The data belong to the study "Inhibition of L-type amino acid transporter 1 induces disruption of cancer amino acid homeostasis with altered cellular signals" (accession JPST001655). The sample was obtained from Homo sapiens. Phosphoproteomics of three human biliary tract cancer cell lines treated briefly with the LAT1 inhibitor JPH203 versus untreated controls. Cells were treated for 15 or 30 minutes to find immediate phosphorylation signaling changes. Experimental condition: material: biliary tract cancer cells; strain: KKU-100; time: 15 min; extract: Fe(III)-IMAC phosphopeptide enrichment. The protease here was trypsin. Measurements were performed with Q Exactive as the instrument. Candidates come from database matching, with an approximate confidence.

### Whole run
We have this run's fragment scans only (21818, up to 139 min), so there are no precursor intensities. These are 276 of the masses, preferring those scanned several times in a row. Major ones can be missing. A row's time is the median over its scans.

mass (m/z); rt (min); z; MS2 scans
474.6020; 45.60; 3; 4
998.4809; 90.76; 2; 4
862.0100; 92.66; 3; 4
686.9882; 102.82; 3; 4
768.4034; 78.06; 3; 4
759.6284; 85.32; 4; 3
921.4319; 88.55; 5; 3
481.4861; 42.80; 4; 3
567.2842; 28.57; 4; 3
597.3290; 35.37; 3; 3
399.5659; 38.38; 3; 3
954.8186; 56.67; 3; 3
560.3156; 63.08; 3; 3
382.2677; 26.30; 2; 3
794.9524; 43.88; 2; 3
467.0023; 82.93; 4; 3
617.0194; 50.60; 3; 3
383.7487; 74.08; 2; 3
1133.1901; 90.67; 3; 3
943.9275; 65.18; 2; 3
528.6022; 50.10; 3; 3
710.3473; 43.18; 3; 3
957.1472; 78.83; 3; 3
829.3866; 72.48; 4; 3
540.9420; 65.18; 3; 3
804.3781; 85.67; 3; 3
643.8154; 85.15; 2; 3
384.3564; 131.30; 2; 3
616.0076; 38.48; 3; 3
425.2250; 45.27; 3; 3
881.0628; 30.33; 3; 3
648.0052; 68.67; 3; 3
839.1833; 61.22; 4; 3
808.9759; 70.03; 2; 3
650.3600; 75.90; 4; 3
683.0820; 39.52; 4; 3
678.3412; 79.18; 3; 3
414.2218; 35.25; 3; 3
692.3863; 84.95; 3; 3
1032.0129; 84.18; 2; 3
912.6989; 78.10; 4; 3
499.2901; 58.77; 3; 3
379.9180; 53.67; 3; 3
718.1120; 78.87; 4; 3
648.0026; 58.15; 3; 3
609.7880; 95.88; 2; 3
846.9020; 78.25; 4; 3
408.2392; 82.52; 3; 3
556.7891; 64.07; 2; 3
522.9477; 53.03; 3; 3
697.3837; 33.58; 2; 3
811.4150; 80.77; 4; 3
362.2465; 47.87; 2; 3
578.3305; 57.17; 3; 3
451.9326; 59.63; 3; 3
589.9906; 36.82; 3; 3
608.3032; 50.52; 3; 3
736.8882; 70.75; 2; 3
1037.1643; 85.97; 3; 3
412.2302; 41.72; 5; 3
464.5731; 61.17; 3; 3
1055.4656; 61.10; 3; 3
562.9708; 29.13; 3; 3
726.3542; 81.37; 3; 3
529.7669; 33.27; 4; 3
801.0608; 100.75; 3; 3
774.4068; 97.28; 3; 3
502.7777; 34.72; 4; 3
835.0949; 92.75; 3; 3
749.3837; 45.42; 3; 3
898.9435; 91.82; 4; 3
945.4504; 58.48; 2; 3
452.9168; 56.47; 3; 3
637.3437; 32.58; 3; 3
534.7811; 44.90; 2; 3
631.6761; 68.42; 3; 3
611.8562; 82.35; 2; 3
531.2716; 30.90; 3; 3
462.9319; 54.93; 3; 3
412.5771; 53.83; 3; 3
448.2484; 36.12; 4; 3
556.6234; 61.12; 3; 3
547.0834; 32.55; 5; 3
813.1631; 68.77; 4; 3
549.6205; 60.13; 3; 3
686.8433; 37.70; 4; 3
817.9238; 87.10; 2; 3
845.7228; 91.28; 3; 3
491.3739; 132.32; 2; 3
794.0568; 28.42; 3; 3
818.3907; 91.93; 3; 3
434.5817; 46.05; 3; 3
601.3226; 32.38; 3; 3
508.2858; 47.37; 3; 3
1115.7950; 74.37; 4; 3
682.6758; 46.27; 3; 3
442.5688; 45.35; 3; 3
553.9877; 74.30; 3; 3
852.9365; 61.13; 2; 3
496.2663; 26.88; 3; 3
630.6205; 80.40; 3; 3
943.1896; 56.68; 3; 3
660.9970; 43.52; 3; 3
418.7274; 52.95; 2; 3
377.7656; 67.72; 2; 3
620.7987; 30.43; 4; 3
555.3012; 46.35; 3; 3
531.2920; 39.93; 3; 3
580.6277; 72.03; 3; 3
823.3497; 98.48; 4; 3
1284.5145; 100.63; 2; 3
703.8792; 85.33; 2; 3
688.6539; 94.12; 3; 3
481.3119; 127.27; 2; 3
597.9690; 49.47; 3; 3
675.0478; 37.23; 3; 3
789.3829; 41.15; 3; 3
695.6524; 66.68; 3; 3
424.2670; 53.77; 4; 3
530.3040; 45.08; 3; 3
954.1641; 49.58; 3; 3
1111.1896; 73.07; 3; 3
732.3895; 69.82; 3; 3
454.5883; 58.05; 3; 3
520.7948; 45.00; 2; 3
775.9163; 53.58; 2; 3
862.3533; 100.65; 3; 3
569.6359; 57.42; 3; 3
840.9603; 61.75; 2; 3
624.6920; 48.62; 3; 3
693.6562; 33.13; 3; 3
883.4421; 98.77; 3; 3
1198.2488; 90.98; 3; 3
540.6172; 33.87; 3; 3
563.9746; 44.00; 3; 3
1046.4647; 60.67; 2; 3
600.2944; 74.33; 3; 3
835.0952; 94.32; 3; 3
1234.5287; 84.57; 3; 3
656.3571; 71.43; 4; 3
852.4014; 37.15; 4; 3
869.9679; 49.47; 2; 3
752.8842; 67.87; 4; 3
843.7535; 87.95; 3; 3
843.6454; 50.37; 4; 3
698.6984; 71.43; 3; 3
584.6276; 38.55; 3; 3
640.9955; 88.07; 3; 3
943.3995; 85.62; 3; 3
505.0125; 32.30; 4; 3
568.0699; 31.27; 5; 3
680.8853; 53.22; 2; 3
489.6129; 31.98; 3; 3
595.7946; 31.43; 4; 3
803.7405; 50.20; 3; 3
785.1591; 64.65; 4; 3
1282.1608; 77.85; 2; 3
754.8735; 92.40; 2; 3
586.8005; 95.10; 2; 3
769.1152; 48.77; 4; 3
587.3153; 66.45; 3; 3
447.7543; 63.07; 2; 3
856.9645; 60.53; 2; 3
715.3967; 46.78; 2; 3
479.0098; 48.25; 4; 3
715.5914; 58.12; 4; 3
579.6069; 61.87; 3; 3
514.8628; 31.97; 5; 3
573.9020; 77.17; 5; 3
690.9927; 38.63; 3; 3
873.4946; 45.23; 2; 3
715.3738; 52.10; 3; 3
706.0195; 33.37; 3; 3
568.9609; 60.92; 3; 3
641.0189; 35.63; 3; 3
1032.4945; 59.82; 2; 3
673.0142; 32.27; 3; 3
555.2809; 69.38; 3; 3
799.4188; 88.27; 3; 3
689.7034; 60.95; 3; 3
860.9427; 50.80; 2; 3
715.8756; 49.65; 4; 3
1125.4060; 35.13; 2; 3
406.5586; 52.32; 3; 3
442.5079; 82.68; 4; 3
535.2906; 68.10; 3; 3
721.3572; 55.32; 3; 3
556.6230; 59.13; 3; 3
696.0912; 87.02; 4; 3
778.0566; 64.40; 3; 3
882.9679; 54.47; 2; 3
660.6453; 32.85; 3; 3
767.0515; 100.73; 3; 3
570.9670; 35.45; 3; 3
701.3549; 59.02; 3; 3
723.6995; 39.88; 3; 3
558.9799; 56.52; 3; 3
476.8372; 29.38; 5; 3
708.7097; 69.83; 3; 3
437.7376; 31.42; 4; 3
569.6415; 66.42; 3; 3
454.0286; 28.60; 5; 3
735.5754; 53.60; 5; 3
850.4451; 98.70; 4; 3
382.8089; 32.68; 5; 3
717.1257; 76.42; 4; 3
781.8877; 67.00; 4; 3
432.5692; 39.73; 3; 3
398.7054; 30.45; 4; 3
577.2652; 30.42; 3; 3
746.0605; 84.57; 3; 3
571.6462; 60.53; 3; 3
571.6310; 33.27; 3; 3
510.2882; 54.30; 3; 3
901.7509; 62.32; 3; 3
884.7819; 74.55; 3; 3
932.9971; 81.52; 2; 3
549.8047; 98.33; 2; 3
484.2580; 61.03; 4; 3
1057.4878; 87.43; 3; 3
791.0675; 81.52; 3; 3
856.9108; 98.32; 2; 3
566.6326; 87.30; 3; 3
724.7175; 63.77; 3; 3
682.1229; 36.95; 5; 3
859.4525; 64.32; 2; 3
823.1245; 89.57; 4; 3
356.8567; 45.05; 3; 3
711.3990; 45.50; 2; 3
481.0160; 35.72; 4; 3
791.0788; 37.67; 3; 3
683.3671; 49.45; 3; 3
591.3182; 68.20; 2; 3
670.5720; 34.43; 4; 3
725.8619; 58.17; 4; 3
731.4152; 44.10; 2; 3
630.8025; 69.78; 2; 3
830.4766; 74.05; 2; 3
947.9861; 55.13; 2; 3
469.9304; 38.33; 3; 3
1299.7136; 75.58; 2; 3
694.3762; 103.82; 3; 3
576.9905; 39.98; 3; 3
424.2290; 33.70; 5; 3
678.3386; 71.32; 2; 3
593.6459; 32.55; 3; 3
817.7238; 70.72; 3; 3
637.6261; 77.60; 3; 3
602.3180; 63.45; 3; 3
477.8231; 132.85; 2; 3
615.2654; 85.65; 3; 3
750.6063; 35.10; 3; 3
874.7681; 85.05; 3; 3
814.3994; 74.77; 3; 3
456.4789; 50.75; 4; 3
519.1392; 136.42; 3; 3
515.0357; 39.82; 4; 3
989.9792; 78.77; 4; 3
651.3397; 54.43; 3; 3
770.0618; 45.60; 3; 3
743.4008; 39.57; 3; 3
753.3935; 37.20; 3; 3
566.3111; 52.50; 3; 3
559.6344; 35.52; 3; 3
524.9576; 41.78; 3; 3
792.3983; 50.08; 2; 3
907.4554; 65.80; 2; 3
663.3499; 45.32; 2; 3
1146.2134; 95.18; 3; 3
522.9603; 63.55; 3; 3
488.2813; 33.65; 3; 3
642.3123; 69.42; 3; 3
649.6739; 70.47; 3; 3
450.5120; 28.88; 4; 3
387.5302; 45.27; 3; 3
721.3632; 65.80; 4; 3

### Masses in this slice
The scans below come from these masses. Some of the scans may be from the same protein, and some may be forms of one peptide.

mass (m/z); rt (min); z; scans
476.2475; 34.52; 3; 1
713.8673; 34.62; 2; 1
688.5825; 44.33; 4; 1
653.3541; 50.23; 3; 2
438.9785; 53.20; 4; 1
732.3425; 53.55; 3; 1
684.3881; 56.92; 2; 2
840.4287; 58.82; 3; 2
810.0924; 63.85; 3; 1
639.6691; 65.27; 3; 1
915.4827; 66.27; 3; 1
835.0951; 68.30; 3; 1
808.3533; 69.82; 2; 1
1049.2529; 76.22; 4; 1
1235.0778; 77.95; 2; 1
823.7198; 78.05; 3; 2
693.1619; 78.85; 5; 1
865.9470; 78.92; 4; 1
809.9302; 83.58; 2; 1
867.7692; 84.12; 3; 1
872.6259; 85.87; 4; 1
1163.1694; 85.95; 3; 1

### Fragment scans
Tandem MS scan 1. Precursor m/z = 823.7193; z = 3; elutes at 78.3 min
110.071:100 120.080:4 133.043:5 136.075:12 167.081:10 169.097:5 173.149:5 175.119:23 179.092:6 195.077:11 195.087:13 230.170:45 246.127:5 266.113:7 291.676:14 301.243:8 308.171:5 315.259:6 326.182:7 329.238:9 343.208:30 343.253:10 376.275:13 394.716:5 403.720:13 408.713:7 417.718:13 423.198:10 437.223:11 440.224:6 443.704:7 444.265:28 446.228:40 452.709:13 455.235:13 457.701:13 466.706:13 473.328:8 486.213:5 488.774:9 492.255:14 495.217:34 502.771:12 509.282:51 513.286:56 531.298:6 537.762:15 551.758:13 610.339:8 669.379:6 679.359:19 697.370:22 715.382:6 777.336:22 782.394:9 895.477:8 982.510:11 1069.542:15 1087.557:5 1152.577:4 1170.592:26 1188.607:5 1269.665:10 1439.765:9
Matched peaks:
175.119: y1 +R
343.208: y3 +PA
329.238: b1 +(+229.16)-V
444.265: b2 +D
466.706: b6 2+
495.217: b7 2+ +G
551.758: b8 2+ +L
326.182: y3-NH3
509.282: y5-H3PO4
782.394: y7-H3PO4
895.477: y8-H3PO4
982.510: y9-H3PO4
1069.542: y10-H3PO4
1170.592: y11-H3PO4
1269.665: y12-H3PO4
1439.765: y14-H3PO4
513.286: b3-H3PO4
610.339: b4-H3PO4
697.370: b5-H3PO4
777.336: b5-H2O
417.718: b6-H3PO4 2+
457.701: b6-H2O 2+
446.228: b7-H3PO4 2+
486.213: b7-H2O 2+
502.771: b8-H3PO4 2+
301.243: a1
169.097: int(PA)
195.087: int(HG)
308.171: int(HGL)
492.255: int(PSHGL)
110.071: immonium H
133.043: immonium C(cam)
230.170: cleaved tag
Match: (+229.16)-VDS(+79.97)PSHGLVTSSLC(+57.02)IPS(+79.97)PAR
Posterior probability: 90%
Alternatives: (+229.16)-VDSPS(+79.97)HGLVTSSLC(+57.02)IPS(+79.97)PAR (confidence 10%)
The fragments leave the site open.
Source protein: Death domain-associated protein 6 (DAXX, Q9UER7)

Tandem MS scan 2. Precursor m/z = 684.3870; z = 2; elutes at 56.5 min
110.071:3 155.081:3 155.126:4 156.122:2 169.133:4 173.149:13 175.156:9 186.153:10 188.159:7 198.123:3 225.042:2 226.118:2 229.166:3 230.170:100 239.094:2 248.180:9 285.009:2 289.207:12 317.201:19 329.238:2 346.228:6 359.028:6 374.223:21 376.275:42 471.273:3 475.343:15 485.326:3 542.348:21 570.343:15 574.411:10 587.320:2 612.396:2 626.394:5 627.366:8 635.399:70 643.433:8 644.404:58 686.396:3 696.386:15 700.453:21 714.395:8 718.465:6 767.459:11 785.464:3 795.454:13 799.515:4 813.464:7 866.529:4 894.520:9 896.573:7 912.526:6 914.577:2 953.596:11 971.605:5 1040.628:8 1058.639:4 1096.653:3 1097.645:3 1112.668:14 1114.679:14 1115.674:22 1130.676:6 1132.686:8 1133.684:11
Matched peaks:
376.275: y1 +K(+229.16)
475.343: y2 +V
574.411: y3 +V
317.201: b1 +(+229.16)-S
374.223: b2 +G
471.273: b3 +P
570.343: b4 +V
627.366: b5 +G
643.433: y4-H3PO4
700.453: y5-H3PO4
799.515: y6-H3PO4
896.573: y7-H3PO4
953.596: y8-H3PO4
696.386: b6-H3PO4
795.454: b7-H3PO4
894.520: b8-H3PO4
289.207: a1
346.228: a2
542.348: a4
635.399: prec-H3PO4 2+
155.081: int(GP)
230.170: cleaved tag
Match: (+229.16)-SGPVGS(+79.97)VVK(+229.16)
Posterior probability: 99%
Source protein: Erbin (ERBIN, Q96RT1)

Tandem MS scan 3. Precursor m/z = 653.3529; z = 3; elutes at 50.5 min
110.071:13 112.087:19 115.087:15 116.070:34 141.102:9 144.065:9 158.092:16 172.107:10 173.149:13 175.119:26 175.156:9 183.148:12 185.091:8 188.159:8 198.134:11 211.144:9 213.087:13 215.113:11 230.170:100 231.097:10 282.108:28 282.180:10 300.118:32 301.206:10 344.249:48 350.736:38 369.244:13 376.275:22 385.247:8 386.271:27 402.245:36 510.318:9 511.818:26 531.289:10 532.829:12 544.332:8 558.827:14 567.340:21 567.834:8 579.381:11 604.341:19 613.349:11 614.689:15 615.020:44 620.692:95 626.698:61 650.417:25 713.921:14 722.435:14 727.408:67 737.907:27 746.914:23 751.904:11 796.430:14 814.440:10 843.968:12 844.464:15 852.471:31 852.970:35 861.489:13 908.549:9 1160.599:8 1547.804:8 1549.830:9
Matched peaks:
175.119: y1 +R
402.245: y4 +GLG
531.289: y5 +E
727.408: y7 +PV
386.271: b1 +(+229.16)-R
908.549: b7
532.829: b8 2+ +R
158.092: y1-NH3
215.113: y2-NH3
796.430: y8-H3PO4
737.907: y15-H3PO4 2+
579.381: b3-NH3
650.417: b4-NH3
567.340: b9-H3PO4 2+
620.692: prec-H3PO4 3+
282.180: int(PLA)
112.087: immonium R-NH3
230.170: cleaved tag
Match: (+229.16)-RPLAPSGRS(+79.97)PVEGLGR
Posterior probability: 90%
Source protein: U5 small nuclear ribonucleoprotein TSSC4 (TSSC4, Q9Y5U2)

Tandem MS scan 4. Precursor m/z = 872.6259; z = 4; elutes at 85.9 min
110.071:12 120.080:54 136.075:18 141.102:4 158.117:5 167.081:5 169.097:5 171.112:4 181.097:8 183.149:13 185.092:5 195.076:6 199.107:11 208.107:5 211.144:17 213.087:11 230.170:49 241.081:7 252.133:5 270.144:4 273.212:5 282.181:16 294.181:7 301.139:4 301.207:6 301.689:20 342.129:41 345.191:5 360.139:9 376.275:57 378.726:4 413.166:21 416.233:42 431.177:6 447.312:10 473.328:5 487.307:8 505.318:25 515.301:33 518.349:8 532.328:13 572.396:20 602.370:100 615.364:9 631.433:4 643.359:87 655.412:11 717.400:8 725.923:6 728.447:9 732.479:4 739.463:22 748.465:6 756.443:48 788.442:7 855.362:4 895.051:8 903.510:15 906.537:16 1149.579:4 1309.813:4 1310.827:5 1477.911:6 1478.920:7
Matched peaks:
376.275: y1 +K(+229.16)
505.318: y2 +E
602.370: y3 +P
301.689: y3 2+
717.400: y4 +D
301.207: b1 +(+229.16)-A
416.233: b2 +D
515.301: b3 +V
643.359: b4 +Q
756.443: b5 +L
903.510: b6 +F
1149.579: b8 +MD
273.212: a1
487.307: a3
615.364: a4
728.447: a5
171.112: int(GL)
185.092: int(DP-CO)
213.087: int(DP)
342.129: int(DPE)
413.166: int(ADPE)
110.071: immonium H
120.080: immonium F
136.075: immonium Y
230.170: cleaved tag
Match: (+229.16)-ADVQLFMDDDSYS(+79.97)HHS(+79.97)GLEYADPEK(+229.16)
Posterior probability: 15%
Alternatives: (+229.16)-ADVQLFMDDDS(+79.97)YSHHS(+79.97)GLEYADPEK(+229.16) (confidence 15%); (+229.16)-ADVQLFMDDDS(+79.97)YS(+79.97)HHSGLEYADPEK(+229.16) (confidence 10%); (+229.16)-ADVQLFMDDDS(+79.97)YSHHSGLEY(+79.97)ADPEK(+229.16) (confidence 10%)
The fragments leave the site open.
Source protein: Caveolin-2 (CAV2, P51636), if the peptide is right

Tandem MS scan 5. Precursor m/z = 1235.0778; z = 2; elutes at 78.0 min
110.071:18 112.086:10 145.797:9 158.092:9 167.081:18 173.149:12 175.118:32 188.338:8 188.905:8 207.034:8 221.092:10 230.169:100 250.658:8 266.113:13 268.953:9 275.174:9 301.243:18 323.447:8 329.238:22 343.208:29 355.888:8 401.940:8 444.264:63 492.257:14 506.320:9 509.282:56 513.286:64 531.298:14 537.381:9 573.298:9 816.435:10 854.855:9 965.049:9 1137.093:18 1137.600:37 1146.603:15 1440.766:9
Matched peaks:
175.118: y1 +R
343.208: y3 +PA
329.238: b1 +(+229.16)-V
444.264: b2 +D
158.092: y1-NH3
509.282: y5-H3PO4
513.286: b3-H3PO4
301.243: a1
492.257: int(PSHGL)
110.071: immonium H
112.086: immonium R-NH3
230.169: cleaved tag
Match: (+229.16)-VDS(+79.97)PSHGLVTSSLC(+57.02)IPS(+79.97)PAR
Posterior probability: 35%
Alternatives: (+229.16)-VDSPS(+79.97)HGLVTSSLC(+57.02)IPS(+79.97)PAR (confidence 20%); (+229.16)-VDSPSHGLVTS(+79.97)SLC(+57.02)IPS(+79.97)PAR (confidence 15%); (+229.16)-VDSPSHGLVT(+79.97)SSLC(+57.02)IPS(+79.97)PAR (confidence 10%)
The fragments leave the site open.
Source protein: Death domain-associated protein 6 (DAXX, Q9UER7), if the peptide is right

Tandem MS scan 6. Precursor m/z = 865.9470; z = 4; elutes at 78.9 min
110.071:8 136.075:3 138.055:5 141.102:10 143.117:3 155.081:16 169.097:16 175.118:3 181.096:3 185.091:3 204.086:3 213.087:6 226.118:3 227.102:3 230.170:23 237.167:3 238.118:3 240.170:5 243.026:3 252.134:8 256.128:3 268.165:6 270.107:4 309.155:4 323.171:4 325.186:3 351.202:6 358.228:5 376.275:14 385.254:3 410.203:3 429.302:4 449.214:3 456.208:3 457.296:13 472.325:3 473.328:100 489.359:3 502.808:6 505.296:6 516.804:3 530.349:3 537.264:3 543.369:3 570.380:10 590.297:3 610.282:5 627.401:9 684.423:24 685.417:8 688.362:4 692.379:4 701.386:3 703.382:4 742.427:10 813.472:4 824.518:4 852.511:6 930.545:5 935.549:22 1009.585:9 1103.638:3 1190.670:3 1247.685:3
Matched peaks:
376.275: y1 +K(+229.16)
473.328: y2 +P
237.167: y2 2+
742.427: y5 +GPD
1009.585: y8 +PGL
505.296: y8 2+
358.228: b2 +(+229.16)-AG
457.296: b3 +V
570.380: b4 +L
627.401: b5 +G
684.423: b6 +G
852.511: b8 +PA
935.549: b9-H3PO4
1103.638: b11-H3PO4
1190.670: b12-H3PO4
1247.685: b13-H3PO4
429.302: a3
824.518: a8
141.102: int(PA-CO)
155.081: int(GP)
169.097: int(PA)
185.091: int(PD-CO)
213.087: int(PD)
226.118: int(GPA)
227.102: int(EP)
238.118: int(PAS-H2O)
252.134: int(PGP)
256.128: int(PAS)
268.165: int(PAV)
270.107: int(GPD)
309.155: int(GPGP)
323.171: int(PGPA)
325.186: int(LGGP)
410.203: int(PASGP)
456.208: int(PASAE)
537.264: int(PGLGPD)
230.170: cleaved tag
Match: (+229.16)-AGVLGGPAT(+79.97)PASGPGPASAEPAVTEPGLGPDPK(+229.16)
Posterior probability: 90%
Source protein: DNA methyltransferase 1-associated protein 1 (DMAP1, Q9NPF5)

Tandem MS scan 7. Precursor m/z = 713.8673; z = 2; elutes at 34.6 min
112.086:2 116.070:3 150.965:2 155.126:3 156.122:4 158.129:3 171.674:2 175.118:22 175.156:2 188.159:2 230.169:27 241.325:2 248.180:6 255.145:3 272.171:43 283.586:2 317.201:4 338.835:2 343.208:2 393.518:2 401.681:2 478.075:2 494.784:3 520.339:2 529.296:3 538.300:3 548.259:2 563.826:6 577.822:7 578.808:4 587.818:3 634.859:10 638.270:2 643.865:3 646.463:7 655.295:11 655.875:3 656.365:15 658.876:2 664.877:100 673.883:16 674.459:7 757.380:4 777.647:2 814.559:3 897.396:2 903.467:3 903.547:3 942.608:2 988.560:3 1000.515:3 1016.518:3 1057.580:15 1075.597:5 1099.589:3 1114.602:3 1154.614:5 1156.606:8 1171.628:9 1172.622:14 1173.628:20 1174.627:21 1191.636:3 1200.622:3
Matched peaks:
175.118: y1 +R
272.171: y2 +P
317.201: b1 +(+229.16)-S
674.459: b2 +K(+229.16)
988.560: b5 +PC(+57.02)G
494.784: b5 2+
255.145: y2-NH3
655.295: y6-H3PO4
1057.580: b6-H3PO4
529.296: b6-H3PO4 2+
577.822: b7-H3PO4 2+
646.463: a2
664.877: prec-H3PO4 2+
112.086: immonium R-NH3
230.169: cleaved tag
Match: (+229.16)-SK(+229.16)PC(+57.02)GS(+79.97)PR
Posterior probability: 99%
Source protein: Unconventional myosin-IXb (MYO9B, Q13459)

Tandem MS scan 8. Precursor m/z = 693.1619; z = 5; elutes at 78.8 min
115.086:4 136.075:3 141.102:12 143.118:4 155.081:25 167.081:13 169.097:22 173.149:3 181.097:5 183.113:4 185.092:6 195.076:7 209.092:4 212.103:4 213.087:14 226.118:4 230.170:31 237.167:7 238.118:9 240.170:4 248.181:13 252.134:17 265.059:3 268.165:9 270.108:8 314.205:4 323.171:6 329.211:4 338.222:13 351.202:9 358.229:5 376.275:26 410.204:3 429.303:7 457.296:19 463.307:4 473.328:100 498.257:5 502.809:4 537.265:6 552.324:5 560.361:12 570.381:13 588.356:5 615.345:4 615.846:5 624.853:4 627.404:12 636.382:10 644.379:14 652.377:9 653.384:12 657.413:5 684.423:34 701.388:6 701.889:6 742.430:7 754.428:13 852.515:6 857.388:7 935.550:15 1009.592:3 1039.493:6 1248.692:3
Matched peaks:
376.275: y1 +K(+229.16)
473.328: y2 +P
237.167: y2 2+
588.356: y3 +D
742.430: y5 +GP
1009.592: y8 +PGL
358.229: b2 +(+229.16)-AG
457.296: b3 +V
570.381: b4 +L
627.404: b5 +G
684.423: b6 +G
852.515: b8 +PA
935.550: b9-H3PO4
429.303: a3
212.103: int(GGP)
226.118: int(GPA)
252.134: int(PGP)
268.165: int(PAV)
270.108: int(GPD)
323.171: int(PGPA)
410.204: int(PASGP)
498.257: int(PAVTE)
537.265: int(PGLGPD)
230.170: cleaved tag
Match: (+229.16)-AGVLGGPAT(+79.97)PASGPGPASAEPAVTEPGLGPDPK(+229.16) with an M+1 precursor
Posterior probability: 85%
Source protein: DNA methyltransferase 1-associated protein 1 (DMAP1, Q9NPF5)

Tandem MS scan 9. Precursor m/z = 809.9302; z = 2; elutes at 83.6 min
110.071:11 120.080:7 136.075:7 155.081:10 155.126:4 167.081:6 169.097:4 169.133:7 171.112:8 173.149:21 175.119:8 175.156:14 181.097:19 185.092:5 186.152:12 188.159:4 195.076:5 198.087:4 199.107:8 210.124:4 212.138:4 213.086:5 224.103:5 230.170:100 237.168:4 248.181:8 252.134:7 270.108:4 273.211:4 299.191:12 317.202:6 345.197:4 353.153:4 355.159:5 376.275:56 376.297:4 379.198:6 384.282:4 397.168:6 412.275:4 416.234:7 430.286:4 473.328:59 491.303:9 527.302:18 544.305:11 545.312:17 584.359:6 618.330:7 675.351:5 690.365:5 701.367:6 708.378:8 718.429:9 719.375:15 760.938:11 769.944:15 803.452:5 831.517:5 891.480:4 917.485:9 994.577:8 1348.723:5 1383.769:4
Matched peaks:
376.275: y1 +K(+229.16)
491.303: y2 +D
718.429: y4 +NL
831.517: y5 +L
994.577: y6 +Y
397.168: b1 +(+229.16)-S(+79.97)
412.275: b2-H3PO4
527.302: b3-H3PO4
690.365: b4-H3PO4
803.452: b5-H3PO4
917.485: b6-H3PO4
760.938: prec-H3PO4 2+
136.075: immonium Y
230.170: cleaved tag
Match: (+229.16)-S(+79.97)LDYLNLDK(+229.16)
Posterior probability: 99%
Source protein: Macrophage immunometabolism regulator (MACIR, Q96GV9)

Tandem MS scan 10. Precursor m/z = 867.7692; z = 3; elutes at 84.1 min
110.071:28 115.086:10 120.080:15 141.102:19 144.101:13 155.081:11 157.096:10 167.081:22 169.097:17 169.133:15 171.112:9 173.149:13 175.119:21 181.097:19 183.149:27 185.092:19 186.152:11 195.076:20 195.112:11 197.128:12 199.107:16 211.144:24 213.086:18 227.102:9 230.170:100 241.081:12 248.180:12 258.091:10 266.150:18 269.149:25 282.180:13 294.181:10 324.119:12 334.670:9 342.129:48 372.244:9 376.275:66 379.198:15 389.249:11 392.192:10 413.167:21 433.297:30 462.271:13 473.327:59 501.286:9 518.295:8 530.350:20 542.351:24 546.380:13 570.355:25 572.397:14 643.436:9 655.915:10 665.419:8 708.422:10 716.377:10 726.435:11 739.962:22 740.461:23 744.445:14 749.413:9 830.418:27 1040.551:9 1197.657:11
Matched peaks:
376.275: y1 +K(+229.16)
433.297: y2 +G
546.380: y3 +I
501.286: b3 +(+229.16)-VGD
716.377: b5 +SQ
830.418: b6 +N
1040.551: b8 +PL
230.170: cleaved tag
Match: (+229.16)-VGDSQNPLLSDGDLS(+79.97)TM(+15.99)IGK(+229.16)
Posterior probability: 45%
Alternatives: (+229.16)-VGDSQNPLLSDGDLST(+79.97)M(+15.99)IGK(+229.16) (confidence 25%); (+229.16)-VGDSQNPLLS(+79.97)DGDLSTM(+15.99)IGK(+229.16) (confidence 20%)
The fragments leave the site open.
Source protein: Transcription initiation factor IIB (GTF2B, Q00403)

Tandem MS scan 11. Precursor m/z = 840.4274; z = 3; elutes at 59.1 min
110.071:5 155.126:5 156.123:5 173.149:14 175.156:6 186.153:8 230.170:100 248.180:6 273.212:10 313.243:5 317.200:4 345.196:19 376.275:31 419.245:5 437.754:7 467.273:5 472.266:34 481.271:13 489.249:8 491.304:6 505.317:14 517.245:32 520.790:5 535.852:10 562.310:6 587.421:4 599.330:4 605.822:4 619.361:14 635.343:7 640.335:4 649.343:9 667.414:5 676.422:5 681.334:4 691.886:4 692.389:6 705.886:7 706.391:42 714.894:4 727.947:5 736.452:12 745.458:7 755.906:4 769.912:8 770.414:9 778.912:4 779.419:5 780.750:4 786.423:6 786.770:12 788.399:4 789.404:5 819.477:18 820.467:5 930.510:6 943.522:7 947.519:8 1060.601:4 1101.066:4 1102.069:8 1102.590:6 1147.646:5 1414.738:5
Matched peaks:
376.275: y1 +K(+229.16)
505.317: y2 +E
619.361: y3 +N
706.391: y4 +S
819.477: y5 +I
1147.646: y8 +SLQ
345.196: b1 +(+229.16)-D
517.245: b3 +GD
437.754: b4 2+ +K(+229.16)
930.510: y6-NH3
943.522: b5-H3PO4
472.266: b5-H3PO4 2+
520.790: b6-H3PO4 2+
681.334: b9-H3PO4 2+
317.200: a1
489.249: a3
230.170: cleaved tag
Match: (+229.16)-DGDK(+229.16)S(+79.97)PM(+15.99)SSLQISNEK(+229.16)
Posterior probability: 98%
Source protein: Death domain-associated protein 6 (DAXX, Q9UER7)

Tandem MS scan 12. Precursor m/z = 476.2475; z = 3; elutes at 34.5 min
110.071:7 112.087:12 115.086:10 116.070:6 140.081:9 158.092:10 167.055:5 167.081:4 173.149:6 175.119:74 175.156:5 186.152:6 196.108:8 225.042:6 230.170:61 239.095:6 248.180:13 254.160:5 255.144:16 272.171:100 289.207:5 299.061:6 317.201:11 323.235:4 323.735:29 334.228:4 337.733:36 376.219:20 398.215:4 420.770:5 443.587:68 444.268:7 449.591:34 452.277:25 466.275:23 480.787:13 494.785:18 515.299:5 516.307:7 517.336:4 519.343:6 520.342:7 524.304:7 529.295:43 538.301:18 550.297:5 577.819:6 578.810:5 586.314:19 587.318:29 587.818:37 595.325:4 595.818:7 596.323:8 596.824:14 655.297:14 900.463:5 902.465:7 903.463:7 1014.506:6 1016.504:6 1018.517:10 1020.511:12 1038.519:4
The same neutral mass as scan 7, in a different charge state and at about the same time. Shared peaks include that scan's b1, b5 2+, y1 and y2.
Matched peaks:
175.119: y1 +R
272.171: y2 +P
317.201: b1 +(+229.16)-S
337.733: b2 2+ +K(+229.16)
466.275: b4 2+ +PC(+57.02)
494.785: b5 2+ +G
158.092: y1-NH3
254.160: y2-H2O
255.144: y2-NH3
398.215: y4-H3PO4
655.297: y6-H3PO4
529.295: b6-H3PO4 2+
577.819: b7-H3PO4 2+
289.207: a1
443.587: prec-H3PO4 3+
112.087: immonium R-NH3
230.170: cleaved tag
Match: (+229.16)-SK(+229.16)PC(+57.02)GS(+79.97)PR
Posterior probability: 99%
Source protein: Unconventional myosin-IXb (MYO9B, Q13459)

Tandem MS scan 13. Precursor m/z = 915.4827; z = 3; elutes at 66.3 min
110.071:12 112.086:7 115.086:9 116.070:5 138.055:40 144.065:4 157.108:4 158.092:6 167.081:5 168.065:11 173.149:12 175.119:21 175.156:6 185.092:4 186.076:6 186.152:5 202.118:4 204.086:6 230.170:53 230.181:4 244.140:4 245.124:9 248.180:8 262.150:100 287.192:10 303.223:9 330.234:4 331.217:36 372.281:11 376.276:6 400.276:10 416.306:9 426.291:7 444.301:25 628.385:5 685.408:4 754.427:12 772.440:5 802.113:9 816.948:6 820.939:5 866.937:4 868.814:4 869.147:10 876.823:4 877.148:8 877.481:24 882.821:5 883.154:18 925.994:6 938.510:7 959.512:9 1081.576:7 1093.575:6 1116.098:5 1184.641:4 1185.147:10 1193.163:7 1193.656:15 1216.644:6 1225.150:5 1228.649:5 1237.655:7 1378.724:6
Matched peaks:
175.119: y1 +R
262.150: y2 +S
959.512: y9
331.217: b1 +(+229.16)-T
444.301: b2 +L
628.385: b4 +PS
685.408: b5 +G
1184.641: b20 2+
157.108: y1-H2O
158.092: y1-NH3
244.140: y2-H2O
245.124: y2-NH3
938.510: y17-NH3 2+
426.291: b2-H2O
754.427: b6-H3PO4
1193.163: b21-H3PO4 2+
303.223: a1
416.306: a2
882.821: prec-H3PO4 3+
112.086: immonium R-NH3
230.170: cleaved tag
1185.147: b20 2+ M+1
1193.656: b21-H3PO4 2+ M+1
Match: (+229.16)-TLPSGS(+79.97)PRPGQLERPTSLALDSR
Posterior probability: 75%
Alternatives: (+229.16)-TLPSGSPRPGQLERPTS(+79.97)LALDSR (confidence 5%); (+229.16)-TLPSGSPRPGQLERPT(+79.97)SLALDSR (confidence 5%)
The fragments leave the site open.
Source protein: Unconventional myosin-IXb (MYO9B, Q13459)

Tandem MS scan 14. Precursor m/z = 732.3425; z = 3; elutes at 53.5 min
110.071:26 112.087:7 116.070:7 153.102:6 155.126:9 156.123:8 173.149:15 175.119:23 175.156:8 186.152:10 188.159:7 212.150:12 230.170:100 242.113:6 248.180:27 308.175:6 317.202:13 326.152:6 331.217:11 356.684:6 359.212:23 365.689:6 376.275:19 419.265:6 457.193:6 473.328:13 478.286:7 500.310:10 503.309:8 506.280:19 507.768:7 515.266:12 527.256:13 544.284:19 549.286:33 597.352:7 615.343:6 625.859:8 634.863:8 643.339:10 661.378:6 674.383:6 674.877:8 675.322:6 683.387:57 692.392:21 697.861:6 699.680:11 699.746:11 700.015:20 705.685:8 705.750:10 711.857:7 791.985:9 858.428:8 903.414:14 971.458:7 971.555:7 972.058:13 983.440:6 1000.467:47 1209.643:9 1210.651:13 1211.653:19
Matched peaks:
175.119: y1 +R
544.284: y5
675.322: y6 +M
903.414: y8 +PM
1000.467: y9 +P
359.212: b1 +(+229.16)-E
506.280: b2 +F
643.339: b3 +H
365.689: b4 2+ +S
858.428: b6 +AG
507.768: b7 2+ +R
527.256: y5-NH3
983.440: y9-NH3
356.684: b4-H2O 2+
549.286: b8-H3PO4 2+
711.857: b11-H3PO4 2+
331.217: a1
478.286: a2
615.343: a3
699.680: prec-H3PO4 3+
242.113: int(PGS)
326.152: int(PPM)
457.193: int(PPMM)
110.071: immonium H
112.087: immonium R-NH3
230.170: cleaved tag
700.015: prec-H3PO4 3+ M+1
Match: (+229.16)-EFHSAGRT(+79.97)PPMMPGSQR
Posterior probability: 98%
Source protein: Erbin (ERBIN, Q96RT1)

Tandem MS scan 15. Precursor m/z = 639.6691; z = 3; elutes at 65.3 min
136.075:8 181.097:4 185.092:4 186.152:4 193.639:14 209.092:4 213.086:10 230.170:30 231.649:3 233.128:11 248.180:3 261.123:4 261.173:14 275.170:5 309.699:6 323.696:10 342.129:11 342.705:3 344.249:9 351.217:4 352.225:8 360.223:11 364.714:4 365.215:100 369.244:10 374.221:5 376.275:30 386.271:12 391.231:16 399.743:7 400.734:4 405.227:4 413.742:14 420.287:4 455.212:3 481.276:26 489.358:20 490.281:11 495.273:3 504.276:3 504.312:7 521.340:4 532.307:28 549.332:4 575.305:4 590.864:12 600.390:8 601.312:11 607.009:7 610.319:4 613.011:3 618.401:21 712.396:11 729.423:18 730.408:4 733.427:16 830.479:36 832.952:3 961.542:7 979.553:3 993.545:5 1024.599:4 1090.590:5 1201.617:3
Matched peaks:
376.275: y1 +K(+229.16)
489.358: y2 +L
618.401: y3 +E
733.427: y4 +D
830.479: y5 +P
993.545: y6 +Y
1090.590: y7 +P
386.271: b1 +(+229.16)-R
193.639: b1 2+
549.332: b2 +Y
275.170: b2 2+
323.696: b3 2+ +P
600.390: y3-H2O
532.307: b2-NH3
729.423: b4-H3PO4
365.215: b4-H3PO4 2+
413.742: b5-H3PO4 2+
495.273: b6-H3PO4 2+
1201.617: b8-H3PO4
601.312: b8-H3PO4 2+
521.340: a2
607.009: prec-H3PO4 3+
185.092: int(PD-CO)
213.086: int(PD)
233.128: int(YP-CO)
261.123: int(YP)
342.129: int(PDE)
455.212: int(PDEL)
136.075: immonium Y
230.170: cleaved tag
Match: (+229.16)-RYPT(+79.97)PYPDELK(+229.16)
Posterior probability: 99%
Source protein: Erbin (ERBIN, Q96RT1)

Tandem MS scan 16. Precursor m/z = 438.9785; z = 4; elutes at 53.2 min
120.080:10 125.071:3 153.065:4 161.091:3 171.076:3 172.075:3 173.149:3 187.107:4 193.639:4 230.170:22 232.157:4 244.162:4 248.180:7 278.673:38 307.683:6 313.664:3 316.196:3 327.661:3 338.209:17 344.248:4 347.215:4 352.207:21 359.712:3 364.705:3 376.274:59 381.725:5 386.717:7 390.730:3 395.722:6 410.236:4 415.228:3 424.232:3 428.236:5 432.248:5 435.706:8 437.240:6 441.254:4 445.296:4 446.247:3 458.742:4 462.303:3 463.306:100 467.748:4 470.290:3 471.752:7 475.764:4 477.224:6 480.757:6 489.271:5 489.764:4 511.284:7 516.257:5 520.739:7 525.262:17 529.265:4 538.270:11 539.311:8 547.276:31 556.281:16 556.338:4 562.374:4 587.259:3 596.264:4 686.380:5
Matched peaks:
376.274: y1 +K(+229.16)
463.306: y2 +S
232.157: y2 2+
562.374: y3 +V
193.639: b1 2+ +(+229.16)-R
244.162: b2 2+ +T
327.661: b3 2+ +S(+79.97)
596.264: b8 2+
445.296: y2-H2O
470.290: b2-NH3
556.338: b3-H3PO4
278.673: b3-H3PO4 2+
352.207: b4-H3PO4 2+
395.722: b5-H3PO4 2+
435.706: b5-H2O 2+
446.247: b6-H3PO4 2+
489.764: b7-H3PO4 2+
547.276: b8-H3PO4 2+
587.259: b8-H2O 2+
187.107: int(VS)
120.080: immonium F
230.170: cleaved tag
Match: (+229.16)-RTS(+79.97)FSTSDVSK(+229.16)
Posterior probability: 95%
Source protein: Unconventional myosin-IXb (MYO9B, Q13459)

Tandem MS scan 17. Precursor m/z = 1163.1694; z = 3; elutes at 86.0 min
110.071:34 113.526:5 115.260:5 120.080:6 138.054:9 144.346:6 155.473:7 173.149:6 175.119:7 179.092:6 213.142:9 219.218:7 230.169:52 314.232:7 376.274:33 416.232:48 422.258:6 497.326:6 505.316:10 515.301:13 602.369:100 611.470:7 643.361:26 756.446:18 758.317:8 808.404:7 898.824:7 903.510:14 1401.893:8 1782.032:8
Matched peaks:
376.274: y1 +K(+229.16)
505.316: y2 +E
602.369: y3 +P
416.232: b2 +(+229.16)-AD
515.301: b3 +V
643.361: b4 +Q
756.446: b5 +L
903.510: b6 +F
110.071: immonium H
120.080: immonium F
230.169: cleaved tag
Match: (+229.16)-ADVQLFMDDDS(+79.97)YSHHS(+79.97)GLEYADPEK(+229.16)
Posterior probability: 15%
Alternatives: (+229.16)-ADVQLFMDDDSYSHHS(+79.97)GLEY(+79.97)ADPEK(+229.16) (confidence 15%); (+229.16)-ADVQLFMDDDSYS(+79.97)HHS(+79.97)GLEYADPEK(+229.16) (confidence 10%); (+229.16)-ADVQLFMDDDS(+79.97)YSHHSGLEY(+79.97)ADPEK(+229.16) (confidence 10%)
The fragments leave the site open.
Source protein: Caveolin-2 (CAV2, P51636), if the peptide is right

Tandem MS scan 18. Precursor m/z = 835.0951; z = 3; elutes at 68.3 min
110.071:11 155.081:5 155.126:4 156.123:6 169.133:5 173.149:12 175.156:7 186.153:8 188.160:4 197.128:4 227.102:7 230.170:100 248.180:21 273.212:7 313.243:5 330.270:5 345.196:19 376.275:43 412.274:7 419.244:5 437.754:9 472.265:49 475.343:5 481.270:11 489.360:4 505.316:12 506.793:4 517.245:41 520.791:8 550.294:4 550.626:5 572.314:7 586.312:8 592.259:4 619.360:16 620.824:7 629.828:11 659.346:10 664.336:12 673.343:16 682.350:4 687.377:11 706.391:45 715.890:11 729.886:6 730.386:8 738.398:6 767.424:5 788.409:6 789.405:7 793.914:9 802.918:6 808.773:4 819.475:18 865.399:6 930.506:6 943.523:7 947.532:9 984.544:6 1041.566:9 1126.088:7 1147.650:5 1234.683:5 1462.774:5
Against scan 11, this peptide measures about 16.00 Da lighter. The peaks in common include that scan's b3, b4 2+, y1, y2, y3, y4, y5 and y8.
Matched peaks:
376.275: y1 +K(+229.16)
505.316: y2 +E
619.360: y3 +N
706.391: y4 +S
819.475: y5 +I
947.532: y6 +Q
1147.650: y8 +SL
1234.683: y9 +S
1462.774: y11 +PM
345.196: b1 +(+229.16)-D
517.245: b3 +GD
437.754: b4 2+ +K(+229.16)
930.506: y6-NH3
943.523: b5-H3PO4
472.265: b5-H3PO4 2+
520.791: b6-H3PO4 2+
586.312: b7-H3PO4 2+
629.828: b8-H3PO4 2+
673.343: b9-H3PO4 2+
729.886: b10-H3PO4 2+
793.914: b11-H3PO4 2+
230.170: cleaved tag
730.386: b10-H3PO4 2+ M+1
Match: (+229.16)-DGDK(+229.16)S(+79.97)PMSSLQISNEK(+229.16)
Posterior probability: 99%
Source protein: Death domain-associated protein 6 (DAXX, Q9UER7)

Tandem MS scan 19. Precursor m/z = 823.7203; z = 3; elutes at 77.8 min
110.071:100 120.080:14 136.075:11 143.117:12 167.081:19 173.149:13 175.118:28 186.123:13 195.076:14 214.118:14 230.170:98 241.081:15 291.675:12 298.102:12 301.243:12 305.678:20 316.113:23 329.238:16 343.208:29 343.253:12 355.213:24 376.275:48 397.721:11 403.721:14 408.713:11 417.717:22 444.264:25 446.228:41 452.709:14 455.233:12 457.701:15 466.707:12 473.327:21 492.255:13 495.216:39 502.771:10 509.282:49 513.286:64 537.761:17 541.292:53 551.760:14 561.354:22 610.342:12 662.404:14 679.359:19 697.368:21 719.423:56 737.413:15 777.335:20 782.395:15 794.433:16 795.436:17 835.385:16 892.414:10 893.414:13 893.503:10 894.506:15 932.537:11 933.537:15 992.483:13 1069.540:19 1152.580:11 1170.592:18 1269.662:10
The same precursor as scan 1. Recurring here: that scan's b1, b2, b6 2+, b7 2+, b8 2+, y1 and y3.
Matched peaks:
175.118: y1 +R
343.208: y3 +PA
329.238: b1 +(+229.16)-V
444.264: b2 +D
466.707: b6 2+
495.216: b7 2+ +G
551.760: b8 2+ +L
509.282: y5-H3PO4
782.395: y7-H3PO4
1069.540: y10-H3PO4
1170.592: y11-H3PO4
1269.662: y12-H3PO4
513.286: b3-H3PO4
610.342: b4-H3PO4
697.368: b5-H3PO4
777.335: b5-H2O
417.717: b6-H3PO4 2+
457.701: b6-H2O 2+
446.228: b7-H3PO4 2+
502.771: b8-H3PO4 2+
301.243: a1
492.255: int(PSHGL)
110.071: immonium H
230.170: cleaved tag
Match: (+229.16)-VDS(+79.97)PSHGLVTSSLC(+57.02)IPS(+79.97)PAR
Posterior probability: 99%
Source protein: Death domain-associated protein 6 (DAXX, Q9UER7)

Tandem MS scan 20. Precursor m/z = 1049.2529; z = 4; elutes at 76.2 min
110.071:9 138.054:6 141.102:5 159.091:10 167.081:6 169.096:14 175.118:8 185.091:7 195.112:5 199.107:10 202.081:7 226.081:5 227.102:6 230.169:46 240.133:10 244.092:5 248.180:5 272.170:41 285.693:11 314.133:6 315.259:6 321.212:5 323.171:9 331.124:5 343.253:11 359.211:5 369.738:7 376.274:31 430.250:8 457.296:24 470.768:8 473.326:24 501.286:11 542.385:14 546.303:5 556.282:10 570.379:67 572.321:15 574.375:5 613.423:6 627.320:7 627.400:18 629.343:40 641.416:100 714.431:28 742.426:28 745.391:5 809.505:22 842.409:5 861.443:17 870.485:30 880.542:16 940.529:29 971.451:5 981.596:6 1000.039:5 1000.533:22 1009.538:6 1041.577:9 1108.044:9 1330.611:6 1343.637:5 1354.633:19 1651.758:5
Matched peaks:
175.118: y1 +R
272.170: y2 +P
343.253: b1 +(+229.16)-L
457.296: b2 +N
570.379: b3 +L
641.416: b4 +A
809.505: b6 +PA
880.542: b7 +A
981.596: b8 +T
556.282: y5-H3PO4
627.320: y6-H3PO4
842.409: y8-H3PO4
971.451: y9-H3PO4
1354.633: y13-H3PO4
1108.044: y21-H3PO4 2+
315.259: a1
542.385: a3
613.423: a4
141.102: int(AP-CO)
167.081: int(PS-H2O)
169.096: int(AP)
185.091: int(PS)
195.112: int(PP)
199.107: int(PT)
202.081: int(SN)
226.081: int(NE-H2O)
227.102: int(EP)
240.133: int(APA)
244.092: int(NE)
314.133: int(EPS)
331.124: int(SNE)
546.303: int(PPTHL)
110.071: immonium H
230.169: cleaved tag
Match: (+229.16)-LNLAPAATTSNEPSGNNPPTHLSLDPTNAENTASQS(+79.97)PR
Posterior probability: 80%
Alternatives: (+229.16)-LNLAPAATTSNEPSGNNPPTHLSLDPTNAENTAS(+79.97)QSPR (confidence 10%)
The fragments leave the site open.
Source protein: Death domain-associated protein 6 (DAXX, Q9UER7)

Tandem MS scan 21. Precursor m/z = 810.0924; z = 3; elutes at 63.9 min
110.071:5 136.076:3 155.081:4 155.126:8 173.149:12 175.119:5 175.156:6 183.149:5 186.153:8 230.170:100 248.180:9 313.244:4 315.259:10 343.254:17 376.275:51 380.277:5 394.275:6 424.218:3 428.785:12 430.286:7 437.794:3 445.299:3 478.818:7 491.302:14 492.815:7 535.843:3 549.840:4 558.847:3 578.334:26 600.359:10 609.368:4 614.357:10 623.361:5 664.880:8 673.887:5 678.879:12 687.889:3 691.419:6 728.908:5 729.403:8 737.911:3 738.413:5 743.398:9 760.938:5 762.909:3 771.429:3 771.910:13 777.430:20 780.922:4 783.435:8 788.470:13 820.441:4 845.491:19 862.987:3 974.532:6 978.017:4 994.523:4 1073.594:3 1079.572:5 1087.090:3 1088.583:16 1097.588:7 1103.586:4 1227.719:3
Matched peaks:
376.275: y1 +K(+229.16)
491.302: y2 +D
578.334: y3 +S
691.419: y4 +L
788.470: y5 +P
845.491: y6 +G
974.532: y7 +E
1103.586: y8 +E
343.254: b1 +(+229.16)-L
430.286: b2 +S
394.275: b3 2+ +K(+229.16)
994.523: y15-H3PO4 2+
428.785: b4-H3PO4 2+
492.815: b5-H3PO4 2+
549.840: b7-H3PO4 2+
1227.719: b8-H3PO4
614.357: b8-H3PO4 2+
678.879: b9-H3PO4 2+
743.398: b10-H3PO4 2+
771.910: b11-H3PO4 2+
820.441: b12-H3PO4 2+
978.017: b15-H3PO4 2+
315.259: a1
777.430: prec-H3PO4 3+
155.081: int(GP)
445.299: int(SK(+229.16))
230.170: cleaved tag
Match: (+229.16)-LSK(+229.16)S(+79.97)QGGEEEGPLSDK(+229.16)
Posterior probability: 99%
Source protein: Repressor of RNA polymerase III transcription MAF1 homolog (MAF1, Q9H063)

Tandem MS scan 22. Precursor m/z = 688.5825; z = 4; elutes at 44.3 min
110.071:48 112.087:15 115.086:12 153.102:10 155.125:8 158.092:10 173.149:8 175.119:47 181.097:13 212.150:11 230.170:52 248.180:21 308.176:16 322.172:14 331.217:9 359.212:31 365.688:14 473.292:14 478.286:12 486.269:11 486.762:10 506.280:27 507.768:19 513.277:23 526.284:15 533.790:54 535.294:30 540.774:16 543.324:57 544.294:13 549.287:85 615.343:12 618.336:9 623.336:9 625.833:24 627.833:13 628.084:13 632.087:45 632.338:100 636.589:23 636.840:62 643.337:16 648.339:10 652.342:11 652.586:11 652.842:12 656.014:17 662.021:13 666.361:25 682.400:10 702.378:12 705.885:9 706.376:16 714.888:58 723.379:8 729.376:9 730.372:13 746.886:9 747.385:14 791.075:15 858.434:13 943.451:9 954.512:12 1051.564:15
Against scan 14, the neutral mass is about 556.30 Da heavier. Shared peaks include scan 14's b1, b2, b3, b4 2+, b6, b7 2+ and y1.
Matched peaks:
175.119: y1 +R
543.324: y5
486.269: y9 2+
359.212: b1 +(+229.16)-E
506.280: b2 +F
643.337: b3 +H
322.172: b3 2+
730.372: b4 +S
365.688: b4 2+
858.434: b6 +AG
507.768: b7 2+ +R
158.092: y1-NH3
682.400: y6-NH3
954.512: y9-NH3
1051.564: y10-NH3
526.284: y10-NH3 2+
549.287: b8-H3PO4 2+
331.217: a1
478.286: a2
615.343: a3
702.378: a4
110.071: immonium H
112.087: immonium R-NH3
230.170: cleaved tag
Match: (+229.16)-EFHSAGRT(+79.97)PPM(+15.99)M(+15.99)PGSQRPLSAR
Posterior probability: 90%
Source protein: Erbin (ERBIN, Q96RT1)

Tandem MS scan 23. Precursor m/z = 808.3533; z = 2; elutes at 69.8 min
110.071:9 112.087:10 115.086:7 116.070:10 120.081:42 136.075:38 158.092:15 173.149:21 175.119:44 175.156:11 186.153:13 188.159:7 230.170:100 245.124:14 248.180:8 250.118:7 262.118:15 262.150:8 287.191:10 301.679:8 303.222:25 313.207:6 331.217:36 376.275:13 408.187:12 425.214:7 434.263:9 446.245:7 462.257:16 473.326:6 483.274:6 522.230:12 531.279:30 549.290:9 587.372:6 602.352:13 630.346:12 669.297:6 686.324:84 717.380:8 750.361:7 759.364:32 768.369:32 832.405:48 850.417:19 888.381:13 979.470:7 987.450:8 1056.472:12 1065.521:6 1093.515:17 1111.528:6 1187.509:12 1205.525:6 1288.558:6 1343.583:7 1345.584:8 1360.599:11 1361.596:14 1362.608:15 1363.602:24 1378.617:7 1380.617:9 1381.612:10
Matched peaks:
175.119: y1 +R
262.150: y2 +S
425.214: y3 +Y
686.324: y5 +FN
888.381: y7 +SD
987.450: y8 +V
331.217: b1 +(+229.16)-T
462.257: b2 +M
158.092: y1-NH3
245.124: y2-NH3
408.187: y3-NH3
522.230: y4-NH3
669.297: y5-NH3
1056.472: y9-H3PO4
1187.509: y10-H3PO4
531.279: b3-H3PO4
630.346: b4-H3PO4
717.380: b5-H3PO4
832.405: b6-H3PO4
979.470: b7-H3PO4
1093.515: b8-H3PO4
303.222: a1
434.263: a2
759.364: prec-H3PO4 2+
262.118: int(FN)
112.087: immonium R-NH3
120.081: immonium F
136.075: immonium Y
230.170: cleaved tag
Match: (+229.16)-TMS(+79.97)VSDFNYSR
Posterior probability: 98%
Source protein: Erbin (ERBIN, Q96RT1)

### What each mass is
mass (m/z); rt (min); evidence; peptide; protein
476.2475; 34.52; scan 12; (+229.16)-SK(+229.16)PC(+57.02)GS(+79.97)PR; MYO9B
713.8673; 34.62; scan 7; (+229.16)-SK(+229.16)PC(+57.02)GS(+79.97)PR; MYO9B
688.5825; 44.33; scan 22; (+229.16)-EFHSAGRT(+79.97)PPM(+15.99)M(+15.99)PGSQRPLSAR; ERBIN
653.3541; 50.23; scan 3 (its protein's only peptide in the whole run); (+229.16)-RPLAPSGRS(+79.97)PVEGLGR; TSSC4 (rests on one peptide)
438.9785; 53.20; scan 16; (+229.16)-RTS(+79.97)FSTSDVSK(+229.16); MYO9B
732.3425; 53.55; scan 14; (+229.16)-EFHSAGRT(+79.97)PPMMPGSQR; ERBIN
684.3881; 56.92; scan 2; (+229.16)-SGPVGS(+79.97)VVK(+229.16); ERBIN
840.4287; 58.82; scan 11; (+229.16)-DGDK(+229.16)S(+79.97)PM(+15.99)SSLQISNEK(+229.16); DAXX
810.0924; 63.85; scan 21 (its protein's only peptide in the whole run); (+229.16)-LSK(+229.16)S(+79.97)QGGEEEGPLSDK(+229.16); MAF1 (rests on one peptide)
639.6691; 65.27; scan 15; (+229.16)-RYPT(+79.97)PYPDELK(+229.16); ERBIN
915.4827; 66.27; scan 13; (+229.16)-TLPSGS(+79.97)PRPGQLERPTSLALDSR (site uncertain); MYO9B
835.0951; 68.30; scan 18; (+229.16)-DGDK(+229.16)S(+79.97)PMSSLQISNEK(+229.16); DAXX
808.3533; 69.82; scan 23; (+229.16)-TMS(+79.97)VSDFNYSR; ERBIN
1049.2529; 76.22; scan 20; (+229.16)-LNLAPAATTSNEPSGNNPPTHLSLDPTNAENTASQS(+79.97)PR (site uncertain); DAXX
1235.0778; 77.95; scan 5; (+229.16)-VDS(+79.97)PSHGLVTSSLC(+57.02)IPS(+79.97)PAR (only a guess); DAXX, if the peptide is right
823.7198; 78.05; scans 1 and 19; (+229.16)-VDS(+79.97)PSHGLVTSSLC(+57.02)IPS(+79.97)PAR; DAXX
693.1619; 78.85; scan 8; (+229.16)-AGVLGGPAT(+79.97)PASGPGPASAEPAVTEPGLGPDPK(+229.16) with an M+1 precursor; DMAP1
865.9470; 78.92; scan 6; (+229.16)-AGVLGGPAT(+79.97)PASGPGPASAEPAVTEPGLGPDPK(+229.16); DMAP1
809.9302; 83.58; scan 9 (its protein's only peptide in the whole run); (+229.16)-S(+79.97)LDYLNLDK(+229.16); MACIR (rests on one peptide)
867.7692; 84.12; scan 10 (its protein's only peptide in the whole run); (+229.16)-VGDSQNPLLSDGDLS(+79.97)TM(+15.99)IGK(+229.16) (site uncertain); GTF2B (rests on one peptide)
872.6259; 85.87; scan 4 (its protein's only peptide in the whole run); (+229.16)-ADVQLFMDDDSYS(+79.97)HHS(+79.97)GLEYADPEK(+229.16) (only a guess); CAV2, if the peptide is right (rests on one peptide)
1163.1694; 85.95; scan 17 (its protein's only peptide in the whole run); (+229.16)-ADVQLFMDDDS(+79.97)YSHHS(+79.97)GLEYADPEK(+229.16) (only a guess); CAV2, if the peptide is right (rests on one peptide)

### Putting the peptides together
- Scans 1, 11, 18, 19 and 20: 3 peptides of Death domain-associated protein 6 (DAXX, Q9UER7). These scans cover residues 143-180, 491-506 and 686-705 of its 740 residues. Scan 5 may belong here too.
- Scans 2, 14, 15, 22 and 23: 5 peptides of Erbin (ERBIN, Q96RT1). These scans cover residues 482-492, 861-869, 1109-1130 and 1156-1166 of its 1412 residues.
- Scans 7, 12, 13 and 16: 3 peptides of Unconventional myosin-IXb (MYO9B, Q13459). These scans cover residues 1237-1259, 1276-1283 and 1352-1362 of its 2157 residues.